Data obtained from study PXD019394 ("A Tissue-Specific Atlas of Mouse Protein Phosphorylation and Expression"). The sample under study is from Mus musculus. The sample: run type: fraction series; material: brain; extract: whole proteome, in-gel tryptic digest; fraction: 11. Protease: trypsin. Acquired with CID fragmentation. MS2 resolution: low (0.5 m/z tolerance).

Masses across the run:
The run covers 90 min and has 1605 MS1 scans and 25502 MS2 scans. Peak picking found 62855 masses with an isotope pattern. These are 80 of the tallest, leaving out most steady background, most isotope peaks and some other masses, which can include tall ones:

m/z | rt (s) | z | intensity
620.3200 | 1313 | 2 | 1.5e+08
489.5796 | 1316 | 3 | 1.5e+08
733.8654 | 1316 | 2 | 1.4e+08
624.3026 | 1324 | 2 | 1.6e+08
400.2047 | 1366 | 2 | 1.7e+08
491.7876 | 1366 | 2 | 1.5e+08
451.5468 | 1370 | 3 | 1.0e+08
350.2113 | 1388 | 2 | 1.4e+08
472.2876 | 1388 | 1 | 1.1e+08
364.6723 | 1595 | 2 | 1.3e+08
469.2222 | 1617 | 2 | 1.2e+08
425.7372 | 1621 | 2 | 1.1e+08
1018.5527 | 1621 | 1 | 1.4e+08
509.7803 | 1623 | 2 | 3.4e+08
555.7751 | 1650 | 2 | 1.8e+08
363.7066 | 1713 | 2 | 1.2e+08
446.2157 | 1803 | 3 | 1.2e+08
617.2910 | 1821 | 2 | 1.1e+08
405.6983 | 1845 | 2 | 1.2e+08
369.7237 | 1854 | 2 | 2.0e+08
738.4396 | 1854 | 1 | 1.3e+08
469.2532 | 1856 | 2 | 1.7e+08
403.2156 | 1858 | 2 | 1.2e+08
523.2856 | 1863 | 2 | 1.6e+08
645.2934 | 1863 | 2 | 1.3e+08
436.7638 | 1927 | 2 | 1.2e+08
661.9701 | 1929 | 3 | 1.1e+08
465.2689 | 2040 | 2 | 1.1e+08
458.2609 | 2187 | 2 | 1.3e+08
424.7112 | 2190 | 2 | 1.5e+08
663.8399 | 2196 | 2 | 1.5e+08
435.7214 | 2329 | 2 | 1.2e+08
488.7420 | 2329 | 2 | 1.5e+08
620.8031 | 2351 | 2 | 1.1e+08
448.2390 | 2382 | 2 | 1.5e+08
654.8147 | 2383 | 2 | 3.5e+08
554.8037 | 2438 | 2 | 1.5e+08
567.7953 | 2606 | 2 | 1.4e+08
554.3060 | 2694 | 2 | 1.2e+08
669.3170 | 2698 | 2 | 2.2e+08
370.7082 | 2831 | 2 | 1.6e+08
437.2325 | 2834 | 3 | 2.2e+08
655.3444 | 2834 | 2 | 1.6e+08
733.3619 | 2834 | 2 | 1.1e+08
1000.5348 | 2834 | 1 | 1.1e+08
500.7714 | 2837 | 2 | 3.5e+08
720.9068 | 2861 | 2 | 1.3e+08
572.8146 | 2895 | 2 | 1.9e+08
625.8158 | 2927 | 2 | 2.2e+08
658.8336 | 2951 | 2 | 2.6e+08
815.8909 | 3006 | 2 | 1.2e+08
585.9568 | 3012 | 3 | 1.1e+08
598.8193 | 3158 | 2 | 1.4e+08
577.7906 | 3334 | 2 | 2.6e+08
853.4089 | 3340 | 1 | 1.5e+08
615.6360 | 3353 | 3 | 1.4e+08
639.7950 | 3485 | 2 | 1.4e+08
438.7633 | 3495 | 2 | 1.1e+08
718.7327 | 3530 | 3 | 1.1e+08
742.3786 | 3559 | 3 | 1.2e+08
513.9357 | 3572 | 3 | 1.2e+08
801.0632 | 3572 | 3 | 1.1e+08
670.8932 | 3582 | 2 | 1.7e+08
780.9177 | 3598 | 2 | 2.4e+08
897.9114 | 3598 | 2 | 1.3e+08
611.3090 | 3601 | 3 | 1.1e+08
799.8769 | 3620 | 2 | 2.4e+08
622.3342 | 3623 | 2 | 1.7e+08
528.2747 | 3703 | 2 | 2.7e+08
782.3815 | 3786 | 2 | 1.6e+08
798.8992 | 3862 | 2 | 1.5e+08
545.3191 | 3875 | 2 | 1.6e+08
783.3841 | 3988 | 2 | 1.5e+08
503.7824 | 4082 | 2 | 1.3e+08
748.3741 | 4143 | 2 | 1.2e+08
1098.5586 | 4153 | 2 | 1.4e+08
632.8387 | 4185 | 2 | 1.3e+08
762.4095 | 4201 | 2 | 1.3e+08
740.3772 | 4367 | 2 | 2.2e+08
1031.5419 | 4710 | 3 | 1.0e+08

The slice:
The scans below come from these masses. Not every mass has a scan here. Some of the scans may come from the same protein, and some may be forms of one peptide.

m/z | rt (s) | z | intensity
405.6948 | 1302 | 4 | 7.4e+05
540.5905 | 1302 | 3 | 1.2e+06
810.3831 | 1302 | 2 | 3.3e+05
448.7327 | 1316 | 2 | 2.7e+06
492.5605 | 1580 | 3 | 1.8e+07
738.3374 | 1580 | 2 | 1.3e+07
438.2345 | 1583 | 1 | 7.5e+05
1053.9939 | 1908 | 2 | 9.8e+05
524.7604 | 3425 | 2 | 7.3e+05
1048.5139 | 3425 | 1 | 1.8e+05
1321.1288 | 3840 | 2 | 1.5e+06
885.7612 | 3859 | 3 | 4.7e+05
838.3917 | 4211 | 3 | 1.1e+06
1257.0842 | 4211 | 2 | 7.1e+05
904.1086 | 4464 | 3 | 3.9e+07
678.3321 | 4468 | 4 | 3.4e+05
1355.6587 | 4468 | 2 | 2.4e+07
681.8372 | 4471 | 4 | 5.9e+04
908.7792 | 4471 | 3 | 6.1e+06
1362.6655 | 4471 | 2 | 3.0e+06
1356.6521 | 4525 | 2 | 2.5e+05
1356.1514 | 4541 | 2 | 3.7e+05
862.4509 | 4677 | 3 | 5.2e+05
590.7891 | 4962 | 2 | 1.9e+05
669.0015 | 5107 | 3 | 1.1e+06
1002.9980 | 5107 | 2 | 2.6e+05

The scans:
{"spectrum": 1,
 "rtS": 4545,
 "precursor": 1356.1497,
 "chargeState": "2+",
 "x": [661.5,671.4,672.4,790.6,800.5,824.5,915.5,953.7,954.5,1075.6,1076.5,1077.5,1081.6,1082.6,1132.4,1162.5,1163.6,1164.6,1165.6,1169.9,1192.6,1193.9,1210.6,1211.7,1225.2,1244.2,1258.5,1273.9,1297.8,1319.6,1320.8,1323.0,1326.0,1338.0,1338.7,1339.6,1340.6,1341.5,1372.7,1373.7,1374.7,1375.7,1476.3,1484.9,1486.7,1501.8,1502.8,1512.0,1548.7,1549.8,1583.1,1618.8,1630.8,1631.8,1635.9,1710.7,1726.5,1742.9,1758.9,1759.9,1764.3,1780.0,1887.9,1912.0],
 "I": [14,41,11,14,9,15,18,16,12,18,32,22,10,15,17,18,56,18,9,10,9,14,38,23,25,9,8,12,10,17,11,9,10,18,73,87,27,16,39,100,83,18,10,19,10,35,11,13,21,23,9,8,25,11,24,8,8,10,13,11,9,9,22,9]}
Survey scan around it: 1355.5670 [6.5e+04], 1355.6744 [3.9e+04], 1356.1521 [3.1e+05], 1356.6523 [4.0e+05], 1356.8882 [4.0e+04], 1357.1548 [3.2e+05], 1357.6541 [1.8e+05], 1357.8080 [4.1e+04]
Best match: YVWLVYEQEQ[Deamidated]PLSC[Carbamidomethyl]DEPILSNK
Conf.: moderate
Could also be: YVWLVYEQEQPLSC[Carbamidomethyl]DEPILSN[Deamidated]K (very low)
The fragments leave the site open.
Protein: Phosphatidylethanolamine-binding protein 1 (Pebp1, P70296), if the peptide is right
Peak identities for the first candidate:
661.5  b5
671.4  y6
672.4  y6 M+1
800.5  y7
824.5  b6
915.5  y8
1075.6  y9 or y18²⁺
1081.6  b8
1162.5  y10
1192.6  b9-H2O
1210.6  b9
1211.7  b9 M+1
1225.2  y20²⁺
1339.6  b10
1340.6  b10 M+1
1372.7  y12
1501.8  y13
1502.8  y13 M+1
1549.8  b12
1618.8  b13-H2O
1630.8  y14
1631.8  y14 M+1
1758.9  y15
1759.9  y15 M+1
1887.9  y16
1912.0  b15

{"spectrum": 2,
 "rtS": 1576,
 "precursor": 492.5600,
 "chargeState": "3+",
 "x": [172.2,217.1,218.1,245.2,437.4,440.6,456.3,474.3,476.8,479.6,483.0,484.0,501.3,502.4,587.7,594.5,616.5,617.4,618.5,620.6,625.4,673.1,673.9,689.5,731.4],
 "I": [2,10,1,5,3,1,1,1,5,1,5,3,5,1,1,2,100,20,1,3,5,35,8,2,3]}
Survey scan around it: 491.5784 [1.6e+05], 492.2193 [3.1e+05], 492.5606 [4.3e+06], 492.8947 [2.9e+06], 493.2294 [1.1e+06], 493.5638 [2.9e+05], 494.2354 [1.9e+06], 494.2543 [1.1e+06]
Best match: MLGGDEEKDPDAAK
Conf.: very high
Protein: Complexin-1 (Cplx1, P63040)
Peak identities:
217.1  a2
245.2  b2
437.4  y8²⁺
474.3  b5
501.3  y5
502.4  y5 M+1
616.5  y12²⁺
673.1  y13²⁺

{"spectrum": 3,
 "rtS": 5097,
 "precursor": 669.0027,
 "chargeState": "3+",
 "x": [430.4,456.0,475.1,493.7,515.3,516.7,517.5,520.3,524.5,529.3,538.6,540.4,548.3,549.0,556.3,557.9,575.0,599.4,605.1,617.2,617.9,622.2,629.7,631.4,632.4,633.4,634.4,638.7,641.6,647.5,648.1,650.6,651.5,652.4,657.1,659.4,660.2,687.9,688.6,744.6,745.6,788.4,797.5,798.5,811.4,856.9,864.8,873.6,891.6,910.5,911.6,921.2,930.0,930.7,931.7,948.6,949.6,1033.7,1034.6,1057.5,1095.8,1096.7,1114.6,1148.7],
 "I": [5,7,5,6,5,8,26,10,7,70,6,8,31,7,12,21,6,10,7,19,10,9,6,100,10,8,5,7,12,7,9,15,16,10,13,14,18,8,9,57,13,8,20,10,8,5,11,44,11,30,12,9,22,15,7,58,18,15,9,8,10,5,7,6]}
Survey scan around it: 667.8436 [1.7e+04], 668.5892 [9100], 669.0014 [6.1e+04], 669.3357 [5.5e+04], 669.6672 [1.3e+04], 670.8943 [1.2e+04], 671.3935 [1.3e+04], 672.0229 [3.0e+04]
Best match: HFFSDYLM[Oxidation]GFINSGILK
Conf.: very high
Protein: Lymphocyte antigen 6H (Ly6h, Q9WUC3)
Peak identities:
430.4  y4
456.0  b7²⁺
475.1  y9²⁺
517.5  y5
520.3  b8-H2O²⁺
529.3  b8²⁺
548.3  y10²⁺
557.9  b9²⁺
605.1  y11²⁺
631.4  y6
632.4  y6 M+1
687.9  b11²⁺
744.6  y7
745.6  y7 M+1
788.4  b13²⁺
797.5  b6
798.5  b6 M+1
873.6  b15²⁺
891.6  y8
910.5  b7
911.6  b7 M+1
921.2  b16-H2O²⁺
930.0  b16²⁺
948.6  y9
949.6  y9 M+1
1057.5  b8
1095.8  y10
1096.7  y10 M+1
1114.6  b9

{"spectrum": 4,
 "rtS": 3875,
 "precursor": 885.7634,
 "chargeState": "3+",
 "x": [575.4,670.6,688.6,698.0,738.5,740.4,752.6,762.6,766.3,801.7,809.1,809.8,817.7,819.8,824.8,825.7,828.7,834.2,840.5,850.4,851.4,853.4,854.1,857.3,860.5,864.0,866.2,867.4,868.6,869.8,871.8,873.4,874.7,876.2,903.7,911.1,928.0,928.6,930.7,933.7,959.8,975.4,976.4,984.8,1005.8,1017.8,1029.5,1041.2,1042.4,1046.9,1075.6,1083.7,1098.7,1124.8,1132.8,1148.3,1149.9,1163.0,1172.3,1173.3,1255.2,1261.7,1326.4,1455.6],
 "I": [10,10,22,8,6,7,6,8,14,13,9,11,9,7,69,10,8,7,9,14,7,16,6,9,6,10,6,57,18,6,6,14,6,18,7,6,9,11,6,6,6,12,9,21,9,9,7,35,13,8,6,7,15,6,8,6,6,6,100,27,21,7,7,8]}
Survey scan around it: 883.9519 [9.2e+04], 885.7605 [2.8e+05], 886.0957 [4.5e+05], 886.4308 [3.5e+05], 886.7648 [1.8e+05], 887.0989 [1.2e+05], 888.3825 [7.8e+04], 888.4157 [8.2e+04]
Best match: KAIPPGC[Propionamide]GDEPEEEDESILDTVIK
Conf.: moderate
Protein: Complexin-1 (Cplx1, P63040), if the peptide is right
Peak identities:
575.4  y5
670.6  y6-H2O
688.6  y6
698.0  b13²⁺
738.5  b7
762.6  b14²⁺
801.7  y7
809.1  y14²⁺
873.4  y15²⁺
928.0  b17²⁺
959.8  y17²⁺
984.8  b18²⁺
1017.8  y9
1041.2  b19²⁺
1046.9  y18²⁺
1098.7  b20²⁺
1132.8  y10
1172.3  y21²⁺
1255.2  b23²⁺ or y23-H2O²⁺
1261.7  y11

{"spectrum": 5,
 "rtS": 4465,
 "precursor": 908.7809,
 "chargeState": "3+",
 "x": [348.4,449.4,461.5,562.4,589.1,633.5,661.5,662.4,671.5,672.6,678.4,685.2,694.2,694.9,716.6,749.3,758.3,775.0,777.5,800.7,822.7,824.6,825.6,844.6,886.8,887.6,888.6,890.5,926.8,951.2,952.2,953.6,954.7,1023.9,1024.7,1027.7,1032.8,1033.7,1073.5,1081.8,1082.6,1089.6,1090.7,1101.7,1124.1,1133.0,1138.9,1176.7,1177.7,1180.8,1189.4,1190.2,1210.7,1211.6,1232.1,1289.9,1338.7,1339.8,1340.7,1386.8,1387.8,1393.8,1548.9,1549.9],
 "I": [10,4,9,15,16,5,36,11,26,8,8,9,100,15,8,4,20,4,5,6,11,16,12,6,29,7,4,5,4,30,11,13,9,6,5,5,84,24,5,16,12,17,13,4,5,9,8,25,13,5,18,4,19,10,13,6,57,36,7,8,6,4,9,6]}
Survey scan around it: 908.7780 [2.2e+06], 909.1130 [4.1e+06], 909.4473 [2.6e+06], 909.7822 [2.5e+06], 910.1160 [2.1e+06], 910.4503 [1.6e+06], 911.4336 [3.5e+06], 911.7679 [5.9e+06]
Best match: YVWLVYEQEQPLSC[Propionamide]DEPILSNK
Conf.: moderate
Protein: Phosphatidylethanolamine-binding protein 1 (Pebp1, P70296), if the peptide is right
Peak identities:
348.4  y3
449.4  b3
461.5  y4
562.4  b4
589.1  y10²⁺
633.5  a5
661.5  b5
662.4  b5 M+1
671.5  y6
672.6  y6 M+1
694.2  y12²⁺
758.3  y13²⁺
775.0  b12²⁺
800.7  y7
822.7  y14²⁺
824.6  b6
886.8  y15²⁺
951.2  y16²⁺
953.6  b7
954.7  b7 M+1
1027.7  b16²⁺
1032.8  y17²⁺
1081.8  b8
1082.6  b8 M+1
1089.6  y9
1090.7  y9 M+1
1133.0  b18²⁺
1138.9  y19²⁺
1176.7  y10
1177.7  y10 M+1
1189.4  b19²⁺
1210.7  b9
1211.6  b9 M+1
1289.9  b21²⁺
1338.7  b10
1339.8  b10 M+1
1386.8  y12
1387.8  y12 M+1
1548.9  b12
1549.9  b12 M+1

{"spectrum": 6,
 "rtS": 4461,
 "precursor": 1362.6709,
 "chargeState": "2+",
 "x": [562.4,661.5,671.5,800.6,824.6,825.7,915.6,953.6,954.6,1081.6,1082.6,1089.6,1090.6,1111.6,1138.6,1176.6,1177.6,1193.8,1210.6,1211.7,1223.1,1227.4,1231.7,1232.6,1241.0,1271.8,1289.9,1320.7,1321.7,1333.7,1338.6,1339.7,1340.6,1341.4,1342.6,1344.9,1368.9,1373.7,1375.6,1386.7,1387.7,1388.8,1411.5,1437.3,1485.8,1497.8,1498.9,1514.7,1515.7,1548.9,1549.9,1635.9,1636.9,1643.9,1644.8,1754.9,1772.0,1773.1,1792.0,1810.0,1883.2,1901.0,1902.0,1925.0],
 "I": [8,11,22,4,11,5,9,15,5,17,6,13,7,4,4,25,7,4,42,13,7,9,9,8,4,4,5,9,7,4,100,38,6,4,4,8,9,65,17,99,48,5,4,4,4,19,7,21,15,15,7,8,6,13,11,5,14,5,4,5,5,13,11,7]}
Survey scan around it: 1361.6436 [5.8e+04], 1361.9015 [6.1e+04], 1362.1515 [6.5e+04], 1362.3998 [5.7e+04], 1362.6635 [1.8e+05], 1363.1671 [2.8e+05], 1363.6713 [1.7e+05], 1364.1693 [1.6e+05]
Best match: YVWLVYEQEQPLSC[Propionamide]DEPILSNK
Conf.: high
Protein: Phosphatidylethanolamine-binding protein 1 (Pebp1, P70296)
Peak identities:
562.4  b4
661.5  b5
671.5  y6
800.6  y7
824.6  b6
825.7  b6 M+1
915.6  y8
953.6  b7
954.6  b7 M+1
1081.6  b8
1082.6  b8 M+1
1089.6  y9
1090.6  y9 M+1
1138.6  y19²⁺
1176.6  y10
1177.6  y10 M+1
1193.8  b9-NH3
1210.6  b9
1211.7  b9 M+1
1231.7  y20²⁺
1271.8  y11-H2O
1320.7  b10-H2O
1338.6  b10
1339.7  b10 M+1
1386.7  y12
1387.7  y12 M+1
1497.8  y13-NH3
1498.9  y13-NH3 M+1
1514.7  y13
1515.7  y13 M+1
1548.9  b12
1549.9  b12 M+1
1635.9  b13
1636.9  b13 M+1
1643.9  y14
1644.8  y14 M+1
1754.9  y15-NH3
1772.0  y15
1773.1  y15 M+1
1792.0  b14-H2O
1810.0  b14
1901.0  y16
1902.0  y16 M+1
1925.0  b15

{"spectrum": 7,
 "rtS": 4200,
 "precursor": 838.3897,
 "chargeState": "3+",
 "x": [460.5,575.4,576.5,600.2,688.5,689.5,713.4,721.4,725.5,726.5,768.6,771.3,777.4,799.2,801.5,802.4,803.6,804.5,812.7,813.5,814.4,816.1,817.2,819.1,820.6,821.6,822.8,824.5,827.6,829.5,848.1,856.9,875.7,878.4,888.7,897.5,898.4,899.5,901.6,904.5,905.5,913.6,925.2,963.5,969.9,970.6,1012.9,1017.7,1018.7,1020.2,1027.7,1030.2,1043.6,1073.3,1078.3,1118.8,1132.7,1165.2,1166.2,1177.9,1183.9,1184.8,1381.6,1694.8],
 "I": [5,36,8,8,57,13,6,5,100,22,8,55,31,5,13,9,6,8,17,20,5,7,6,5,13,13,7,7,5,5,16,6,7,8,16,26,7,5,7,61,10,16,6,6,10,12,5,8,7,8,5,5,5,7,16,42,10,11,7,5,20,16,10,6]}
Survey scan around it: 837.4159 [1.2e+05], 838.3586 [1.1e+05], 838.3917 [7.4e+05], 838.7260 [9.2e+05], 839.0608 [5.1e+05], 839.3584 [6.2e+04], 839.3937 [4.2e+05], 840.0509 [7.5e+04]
Best match: AIPPGC[Carbamidomethyl]GDEPEEEDESILDTVIK
Conf.: high
Protein: Complexin-1 (Cplx1, P63040)
Peak identities:
460.5  y4
575.4  y5
576.5  y5 M+1
688.5  y6
689.5  y6 M+1
768.6  b8
801.5  y7
804.5  b15-H2O²⁺
813.5  b15²⁺
848.1  b16-H2O²⁺
856.9  b16²⁺
888.7  y8
897.5  b9
898.4  b9 M+1
904.5  b17-H2O²⁺
913.6  b17²⁺
969.9  b18²⁺
1017.7  y9
1018.7  y9 M+1
1027.7  b19²⁺
1078.3  b20²⁺
1118.8  b21-H2O²⁺
1132.7  y10
1165.2  y21²⁺
1183.9  b22²⁺
1381.6  b13
1694.8  b16-H2O

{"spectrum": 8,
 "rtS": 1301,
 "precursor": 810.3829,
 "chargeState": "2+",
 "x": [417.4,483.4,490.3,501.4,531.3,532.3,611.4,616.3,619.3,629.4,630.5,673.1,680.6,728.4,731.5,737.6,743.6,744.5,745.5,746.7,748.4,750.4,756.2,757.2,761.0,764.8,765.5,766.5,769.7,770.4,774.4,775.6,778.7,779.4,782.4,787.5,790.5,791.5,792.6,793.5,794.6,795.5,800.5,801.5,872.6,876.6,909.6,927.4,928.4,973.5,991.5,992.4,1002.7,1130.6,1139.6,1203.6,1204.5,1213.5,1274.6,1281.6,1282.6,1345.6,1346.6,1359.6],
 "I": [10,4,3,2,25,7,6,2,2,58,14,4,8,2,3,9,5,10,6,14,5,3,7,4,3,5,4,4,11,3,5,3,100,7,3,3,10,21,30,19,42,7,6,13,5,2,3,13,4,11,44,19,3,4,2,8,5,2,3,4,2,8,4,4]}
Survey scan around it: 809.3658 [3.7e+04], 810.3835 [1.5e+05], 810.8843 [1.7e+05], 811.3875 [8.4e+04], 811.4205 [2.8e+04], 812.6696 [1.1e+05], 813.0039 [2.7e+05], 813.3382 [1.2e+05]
Best match: M[Oxidation]LGGDEEKDPDAAKK
Conf.: very high
Protein: Complexin-1 (Cplx1, P63040)
Peak identities:
417.4  y4
490.3  b5
501.4  y9²⁺
611.4  y6-H2O
619.3  b6
629.4  y6
630.5  y6 M+1
680.6  y13²⁺
744.5  y7
748.4  b7
801.5  precursor-H2O²⁺
872.6  y8
876.6  b8
973.5  b9-H2O
991.5  b9
992.4  b9 M+1
1130.6  y10
1203.6  b11
1204.5  b11 M+1
1274.6  b12
1345.6  b13
1346.6  b13 M+1

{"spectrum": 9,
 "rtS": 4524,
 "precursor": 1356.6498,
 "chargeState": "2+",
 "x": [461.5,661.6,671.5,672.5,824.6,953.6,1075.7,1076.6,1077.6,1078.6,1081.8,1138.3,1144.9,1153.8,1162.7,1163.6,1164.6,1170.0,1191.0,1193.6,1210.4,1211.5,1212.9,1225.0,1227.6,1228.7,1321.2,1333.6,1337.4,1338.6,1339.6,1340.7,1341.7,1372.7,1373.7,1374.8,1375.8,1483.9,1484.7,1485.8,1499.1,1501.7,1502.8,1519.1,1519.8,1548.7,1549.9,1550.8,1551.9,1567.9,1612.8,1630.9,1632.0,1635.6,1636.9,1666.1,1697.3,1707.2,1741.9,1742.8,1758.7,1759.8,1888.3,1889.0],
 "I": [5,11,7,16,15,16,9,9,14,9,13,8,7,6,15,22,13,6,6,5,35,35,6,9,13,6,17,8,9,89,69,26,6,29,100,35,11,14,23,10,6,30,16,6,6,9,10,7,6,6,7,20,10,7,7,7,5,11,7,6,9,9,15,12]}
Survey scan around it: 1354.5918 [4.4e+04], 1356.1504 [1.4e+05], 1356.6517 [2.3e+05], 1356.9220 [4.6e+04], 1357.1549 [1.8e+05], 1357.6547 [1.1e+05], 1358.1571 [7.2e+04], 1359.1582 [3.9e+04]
Best match: YVWLVYEQEQPLSC[Carbamidomethyl]DEPILSN[Deamidated]K with an M+1 precursor
Conf.: high
Protein: Phosphatidylethanolamine-binding protein 1 (Pebp1, P70296)
Peak identities:
661.6  b5
672.5  y6
824.6  b6
953.6  b7
1075.7  y18²⁺
1081.8  b8
1163.6  y10
1164.6  y10 M+1
1193.6  b9-NH3
1210.4  b9
1338.6  b10
1339.6  b10 M+1
1373.7  y12
1374.8  y12 M+1
1483.9  y13-H2O
1484.7  y13-NH3
1485.8  y13-NH3 M+1
1501.7  y13
1502.8  y13 M+1
1548.7  b12
1612.8  y14-H2O
1630.9  y14
1632.0  y14 M+1
1741.9  y15-NH3
1742.8  y15-NH3 M+1
1758.7  y15
1759.8  y15 M+1

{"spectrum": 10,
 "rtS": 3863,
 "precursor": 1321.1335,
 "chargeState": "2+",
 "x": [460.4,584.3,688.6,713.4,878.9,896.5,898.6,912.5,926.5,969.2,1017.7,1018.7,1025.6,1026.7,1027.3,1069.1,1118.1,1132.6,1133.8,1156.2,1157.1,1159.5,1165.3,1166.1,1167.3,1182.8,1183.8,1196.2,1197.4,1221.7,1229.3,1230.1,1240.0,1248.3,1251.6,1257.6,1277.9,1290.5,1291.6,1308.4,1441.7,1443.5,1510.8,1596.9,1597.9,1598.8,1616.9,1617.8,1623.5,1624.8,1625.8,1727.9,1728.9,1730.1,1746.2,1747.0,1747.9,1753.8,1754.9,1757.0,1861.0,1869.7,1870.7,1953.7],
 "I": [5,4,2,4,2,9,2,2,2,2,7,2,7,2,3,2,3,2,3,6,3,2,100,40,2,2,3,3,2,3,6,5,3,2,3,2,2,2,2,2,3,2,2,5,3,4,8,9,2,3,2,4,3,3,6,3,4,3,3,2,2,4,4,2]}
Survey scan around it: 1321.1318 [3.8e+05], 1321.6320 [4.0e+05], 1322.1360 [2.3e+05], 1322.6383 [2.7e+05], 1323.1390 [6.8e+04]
Relative to scan 7, this peptide measures about 128.11 Da heavier. Recurring here: scan 7's y4, y6, y9, y10 and y21²⁺. Shifted by that mass: scan 7's b8 to 896.5 (b9 here), b9 to 1025.6 (b10 here).
Best match: KAIPPGC[Carbamidomethyl]GDEPEEEDESILDTVIK
Conf.: very high
Protein: Complexin-1 (Cplx1, P63040)
Peak identities:
460.4  y4
688.6  y6
896.5  b9
1017.7  y9
1018.7  y9 M+1
1025.6  b10
1026.7  b10 M+1
1132.6  y10
1165.3  y21²⁺
1221.7  y22²⁺
1251.6  b12
1598.8  y14-H2O
1616.9  y14
1617.8  y14 M+1
1624.8  b15
1625.8  b15 M+1
1727.9  y15-H2O
1753.8  b16
1754.9  b16 M+1
1861.0  y16

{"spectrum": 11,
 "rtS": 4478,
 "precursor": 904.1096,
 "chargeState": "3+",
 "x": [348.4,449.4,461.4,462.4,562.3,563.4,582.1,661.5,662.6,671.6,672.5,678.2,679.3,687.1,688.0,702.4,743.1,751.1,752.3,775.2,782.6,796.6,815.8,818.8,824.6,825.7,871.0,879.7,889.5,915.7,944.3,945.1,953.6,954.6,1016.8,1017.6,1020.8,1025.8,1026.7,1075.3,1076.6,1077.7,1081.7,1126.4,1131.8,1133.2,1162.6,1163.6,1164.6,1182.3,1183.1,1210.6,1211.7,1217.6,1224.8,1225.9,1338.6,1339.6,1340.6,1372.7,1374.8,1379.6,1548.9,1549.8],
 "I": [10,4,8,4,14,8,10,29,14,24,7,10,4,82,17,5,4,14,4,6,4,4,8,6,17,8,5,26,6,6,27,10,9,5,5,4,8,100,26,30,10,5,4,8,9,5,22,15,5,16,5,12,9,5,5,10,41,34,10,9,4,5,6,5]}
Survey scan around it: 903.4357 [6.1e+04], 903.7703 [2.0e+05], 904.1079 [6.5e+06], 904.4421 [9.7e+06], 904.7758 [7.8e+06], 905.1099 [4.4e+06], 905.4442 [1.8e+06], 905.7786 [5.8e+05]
Relative to scan 6, the neutral mass is about 14.02 Da lighter. Shared peaks include that scan's b6, b7, b8, b9, b10, b12, y6 and y8. Moved by the same mass, divided by the ion's charge: that scan's y10 to 1162.6, y12 to 1372.7, y19²⁺ to 1131.8, y20²⁺ to 1224.8.
Best match: YVWLVYEQEQPLSC[Carbamidomethyl]DEPILSNK
Conf.: very high
Protein: Phosphatidylethanolamine-binding protein 1 (Pebp1, P70296)
Peak identities:
348.4  y3
449.4  b3
461.4  y4
562.3  b4
582.1  y10²⁺
661.5  b5
662.6  b5 M+1
671.6  y6
672.5  y6 M+1
687.1  y12²⁺
751.1  y13²⁺
775.2  b12²⁺
782.6  y7-H2O
815.8  y14²⁺
818.8  b13²⁺
824.6  b6
825.7  b6 M+1
879.7  y15²⁺
889.5  b14-H2O²⁺
915.7  y8
944.3  y16²⁺
953.6  b7
954.6  b7 M+1
1020.8  b16²⁺
1025.8  y17²⁺
1075.3  y18²⁺ or y9
1081.7  b8
1131.8  y19²⁺
1162.6  y10
1163.6  y10 M+1
1182.3  b19²⁺
1210.6  b9
1211.7  b9 M+1
1224.8  y20²⁺
1225.9  b20²⁺
1338.6  b10
1339.6  b10 M+1
1372.7  y12
1548.9  b12
1549.8  b12 M+1

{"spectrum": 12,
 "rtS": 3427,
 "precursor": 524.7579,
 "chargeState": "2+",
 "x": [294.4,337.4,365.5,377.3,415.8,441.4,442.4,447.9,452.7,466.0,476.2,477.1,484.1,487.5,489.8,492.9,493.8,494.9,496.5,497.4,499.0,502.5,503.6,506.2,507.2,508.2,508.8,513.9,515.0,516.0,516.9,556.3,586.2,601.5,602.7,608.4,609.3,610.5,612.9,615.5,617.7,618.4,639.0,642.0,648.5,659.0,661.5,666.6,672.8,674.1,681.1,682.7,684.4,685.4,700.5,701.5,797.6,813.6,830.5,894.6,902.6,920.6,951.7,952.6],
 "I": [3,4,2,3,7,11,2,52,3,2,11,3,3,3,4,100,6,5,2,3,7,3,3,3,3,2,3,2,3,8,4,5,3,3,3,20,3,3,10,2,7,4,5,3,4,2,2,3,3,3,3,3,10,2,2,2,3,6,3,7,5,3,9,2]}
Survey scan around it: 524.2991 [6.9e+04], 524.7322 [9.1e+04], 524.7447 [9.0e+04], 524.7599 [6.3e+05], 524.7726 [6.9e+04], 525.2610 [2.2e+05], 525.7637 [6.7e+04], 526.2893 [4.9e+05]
Best match: PGPLQDM[Oxidation]FK
Conf.: very high
Protein: Complexin-1 (Cplx1, P63040) (or a close relative)
Peak identities:
294.4  y2
441.4  y3
442.4  y3 M+1
447.9  y7²⁺
476.2  b5-NH3 or y8²⁺
556.3  y4
608.4  b6
609.3  b6 M+1
684.4  y5
685.4  y5 M+1
797.6  y6
894.6  y7
902.6  b8
951.7  y8
952.6  y8 M+1

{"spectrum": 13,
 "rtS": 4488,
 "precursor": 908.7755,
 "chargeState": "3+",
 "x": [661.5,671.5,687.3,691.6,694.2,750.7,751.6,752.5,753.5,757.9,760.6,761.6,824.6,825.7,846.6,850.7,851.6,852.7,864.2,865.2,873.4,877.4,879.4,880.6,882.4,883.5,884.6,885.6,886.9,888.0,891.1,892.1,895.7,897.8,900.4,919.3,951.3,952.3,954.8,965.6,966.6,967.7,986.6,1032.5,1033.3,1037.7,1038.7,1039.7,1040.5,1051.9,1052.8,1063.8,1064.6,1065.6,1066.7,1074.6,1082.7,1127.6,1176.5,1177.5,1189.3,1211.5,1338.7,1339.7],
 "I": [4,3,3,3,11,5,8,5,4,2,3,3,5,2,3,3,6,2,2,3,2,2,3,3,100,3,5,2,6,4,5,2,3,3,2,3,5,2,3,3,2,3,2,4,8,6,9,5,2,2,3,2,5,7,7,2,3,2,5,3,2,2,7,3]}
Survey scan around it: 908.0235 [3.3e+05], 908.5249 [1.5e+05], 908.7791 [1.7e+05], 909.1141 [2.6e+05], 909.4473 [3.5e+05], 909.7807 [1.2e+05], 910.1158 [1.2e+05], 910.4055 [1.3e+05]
Best match: unidentified

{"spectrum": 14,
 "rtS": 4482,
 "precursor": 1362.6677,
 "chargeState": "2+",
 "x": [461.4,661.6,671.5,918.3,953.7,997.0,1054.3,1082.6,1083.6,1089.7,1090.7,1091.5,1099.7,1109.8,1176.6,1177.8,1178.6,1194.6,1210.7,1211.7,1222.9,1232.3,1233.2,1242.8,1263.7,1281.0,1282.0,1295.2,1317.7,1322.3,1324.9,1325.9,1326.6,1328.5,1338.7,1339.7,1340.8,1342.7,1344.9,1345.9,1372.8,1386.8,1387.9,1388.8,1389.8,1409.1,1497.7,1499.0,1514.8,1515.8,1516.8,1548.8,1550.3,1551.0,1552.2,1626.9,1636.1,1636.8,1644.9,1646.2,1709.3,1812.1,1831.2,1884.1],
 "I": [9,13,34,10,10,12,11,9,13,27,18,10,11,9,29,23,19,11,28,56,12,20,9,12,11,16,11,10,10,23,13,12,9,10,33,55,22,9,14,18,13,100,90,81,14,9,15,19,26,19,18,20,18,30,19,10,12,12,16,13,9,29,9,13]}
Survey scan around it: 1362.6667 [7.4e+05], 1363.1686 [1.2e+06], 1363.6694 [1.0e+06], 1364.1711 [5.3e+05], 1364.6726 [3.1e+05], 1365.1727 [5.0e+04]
Best match: YVWLVYEQEQPLSC[Propionamide]DEPILSNK
Conf.: low
Protein: Phosphatidylethanolamine-binding protein 1 (Pebp1, P70296), if the peptide is right
Peak identities:
461.4  y4
661.6  b5
671.5  y6
953.7  b7
1089.7  y9
1090.7  y9 M+1
1176.6  y10
1177.8  y10 M+1
1210.7  b9
1338.7  b10
1386.8  y12
1387.9  y12 M+1
1497.7  y13-NH3
1514.8  y13
1515.8  y13 M+1
1548.8  b12
1626.9  y14-NH3
1636.1  b13

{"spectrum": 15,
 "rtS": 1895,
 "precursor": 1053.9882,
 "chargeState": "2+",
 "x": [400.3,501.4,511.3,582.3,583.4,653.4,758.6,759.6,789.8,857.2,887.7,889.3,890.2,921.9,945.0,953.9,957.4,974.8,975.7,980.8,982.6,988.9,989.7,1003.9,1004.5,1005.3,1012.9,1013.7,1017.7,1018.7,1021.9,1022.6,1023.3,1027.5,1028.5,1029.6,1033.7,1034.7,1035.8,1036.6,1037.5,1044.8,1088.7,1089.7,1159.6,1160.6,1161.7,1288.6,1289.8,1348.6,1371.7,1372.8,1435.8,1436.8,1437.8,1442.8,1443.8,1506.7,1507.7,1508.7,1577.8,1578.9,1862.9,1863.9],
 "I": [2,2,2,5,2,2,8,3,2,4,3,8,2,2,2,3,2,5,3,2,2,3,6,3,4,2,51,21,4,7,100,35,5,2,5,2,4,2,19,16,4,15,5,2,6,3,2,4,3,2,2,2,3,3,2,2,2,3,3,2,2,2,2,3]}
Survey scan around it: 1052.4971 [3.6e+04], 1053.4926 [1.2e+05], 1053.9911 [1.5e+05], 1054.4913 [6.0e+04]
Best match: EAEAQAAM[Oxidation]EANSEGSLTRPK with an M+1 precursor
Conf.: low
Could also be: EAEAQAAM[Oxidation]EAN[Deamidated]SEGSLTRPK (very low)
A deamidated peptide is hard to tell from a heavier isotope of the unmodified one.
Protein: Complexin-1 (Cplx1, P63040)
Peak identities for the first candidate:
400.3  y3
582.3  b6-H2O
653.4  b7-H2O
758.6  y7
759.6  y7 M+1
887.7  y8
889.3  y17²⁺
974.8  y9
975.7  y9 M+1
1018.7  b10
1044.8  precursor-H2O²⁺
1088.7  y10
1089.7  y10 M+1
1159.6  y11
1160.6  y11 M+1
1288.6  y12
1289.8  y12 M+1
1435.8  y13
1436.8  y13 M+1
1506.7  y14
1507.7  y14 M+1
1862.9  b18

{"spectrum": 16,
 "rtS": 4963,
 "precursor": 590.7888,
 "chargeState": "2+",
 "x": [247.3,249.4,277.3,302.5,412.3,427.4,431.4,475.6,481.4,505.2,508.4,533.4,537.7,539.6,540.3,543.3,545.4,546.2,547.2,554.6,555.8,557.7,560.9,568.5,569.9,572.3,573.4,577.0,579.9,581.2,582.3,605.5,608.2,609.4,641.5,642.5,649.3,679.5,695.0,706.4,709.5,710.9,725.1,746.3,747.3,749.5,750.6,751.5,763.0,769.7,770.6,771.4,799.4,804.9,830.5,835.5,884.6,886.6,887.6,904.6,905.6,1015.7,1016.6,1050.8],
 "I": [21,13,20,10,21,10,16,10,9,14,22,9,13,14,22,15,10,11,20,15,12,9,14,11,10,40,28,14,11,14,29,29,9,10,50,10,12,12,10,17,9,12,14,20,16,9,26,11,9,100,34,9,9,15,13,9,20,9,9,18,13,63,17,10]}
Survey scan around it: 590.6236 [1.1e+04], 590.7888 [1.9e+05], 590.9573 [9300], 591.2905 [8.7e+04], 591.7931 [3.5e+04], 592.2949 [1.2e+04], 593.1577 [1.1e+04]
Best match: YLPGPLQDMF
Conf.: very high
Protein: Complexin-1 (Cplx1, P63040) (or a close relative)
Peak identities:
249.4  a2
277.3  b2
412.3  y3
431.4  b4
540.3  y4
641.5  b6
642.5  b6 M+1
750.6  y6
751.5  y6 M+1
769.7  b7
770.6  b7 M+1
884.6  b8
886.6  y8-H2O
904.6  y8
905.6  y8 M+1
1015.7  b9
1016.6  b9 M+1

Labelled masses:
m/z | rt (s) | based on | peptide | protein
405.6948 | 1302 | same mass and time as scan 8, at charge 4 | M[Oxidation]LGGDEEKDPDAAKK | Cplx1
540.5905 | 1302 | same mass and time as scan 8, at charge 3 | M[Oxidation]LGGDEEKDPDAAKK | Cplx1
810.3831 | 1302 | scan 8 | M[Oxidation]LGGDEEKDPDAAKK | Cplx1
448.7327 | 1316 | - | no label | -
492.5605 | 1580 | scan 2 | MLGGDEEKDPDAAK | Cplx1
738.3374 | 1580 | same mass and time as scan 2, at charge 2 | MLGGDEEKDPDAAK | Cplx1
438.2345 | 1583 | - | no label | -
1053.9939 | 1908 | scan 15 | EAEAQAAM[Oxidation]EANSEGSLTRPK with an M+1 precursor (uncertain) | Cplx1
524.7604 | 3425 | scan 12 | PGPLQDM[Oxidation]FK | Cplx1 (or a close relative)
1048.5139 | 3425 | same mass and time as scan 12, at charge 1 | PGPLQDM[Oxidation]FK | Cplx1 (or a close relative)
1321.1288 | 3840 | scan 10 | KAIPPGC[Carbamidomethyl]GDEPEEEDESILDTVIK | Cplx1
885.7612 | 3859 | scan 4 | KAIPPGC[Propionamide]GDEPEEEDESILDTVIK (uncertain) | Cplx1, if the peptide is right
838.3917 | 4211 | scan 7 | AIPPGC[Carbamidomethyl]GDEPEEEDESILDTVIK | Cplx1
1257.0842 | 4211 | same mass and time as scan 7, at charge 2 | AIPPGC[Carbamidomethyl]GDEPEEEDESILDTVIK | Cplx1
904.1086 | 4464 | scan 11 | YVWLVYEQEQPLSC[Carbamidomethyl]DEPILSNK | Pebp1
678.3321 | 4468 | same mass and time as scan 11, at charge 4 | YVWLVYEQEQPLSC[Carbamidomethyl]DEPILSNK | Pebp1
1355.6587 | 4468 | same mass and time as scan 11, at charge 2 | YVWLVYEQEQPLSC[Carbamidomethyl]DEPILSNK | Pebp1
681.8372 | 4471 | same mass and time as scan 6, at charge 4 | YVWLVYEQEQPLSC[Propionamide]DEPILSNK | Pebp1
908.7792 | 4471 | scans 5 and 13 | YVWLVYEQEQPLSC[Propionamide]DEPILSNK (uncertain) | Pebp1, if the peptide is right
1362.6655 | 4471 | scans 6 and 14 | YVWLVYEQEQPLSC[Propionamide]DEPILSNK | Pebp1
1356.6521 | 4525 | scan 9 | YVWLVYEQEQPLSC[Carbamidomethyl]DEPILSN[Deamidated]K with an M+1 precursor | Pebp1
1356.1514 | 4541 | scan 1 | YVWLVYEQEQ[Deamidated]PLSC[Carbamidomethyl]DEPILSNK (uncertain) | Pebp1, if the peptide is right
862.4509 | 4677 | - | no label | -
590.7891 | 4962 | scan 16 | YLPGPLQDMF | Cplx1 (or a close relative)
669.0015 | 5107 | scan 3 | HFFSDYLM[Oxidation]GFINSGILK | Ly6h
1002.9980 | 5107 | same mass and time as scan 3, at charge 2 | HFFSDYLM[Oxidation]GFINSGILK | Ly6h

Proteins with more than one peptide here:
- Scans 2, 7, 8, 10, 12, 15 and 16: 7 peptides of Complexin-1 (Cplx1, P63040). These scans cover residues 19-33 and 79-133 of its 134 residues. 2 of the peptides could also come from a close relative. Scan 4 may belong here too.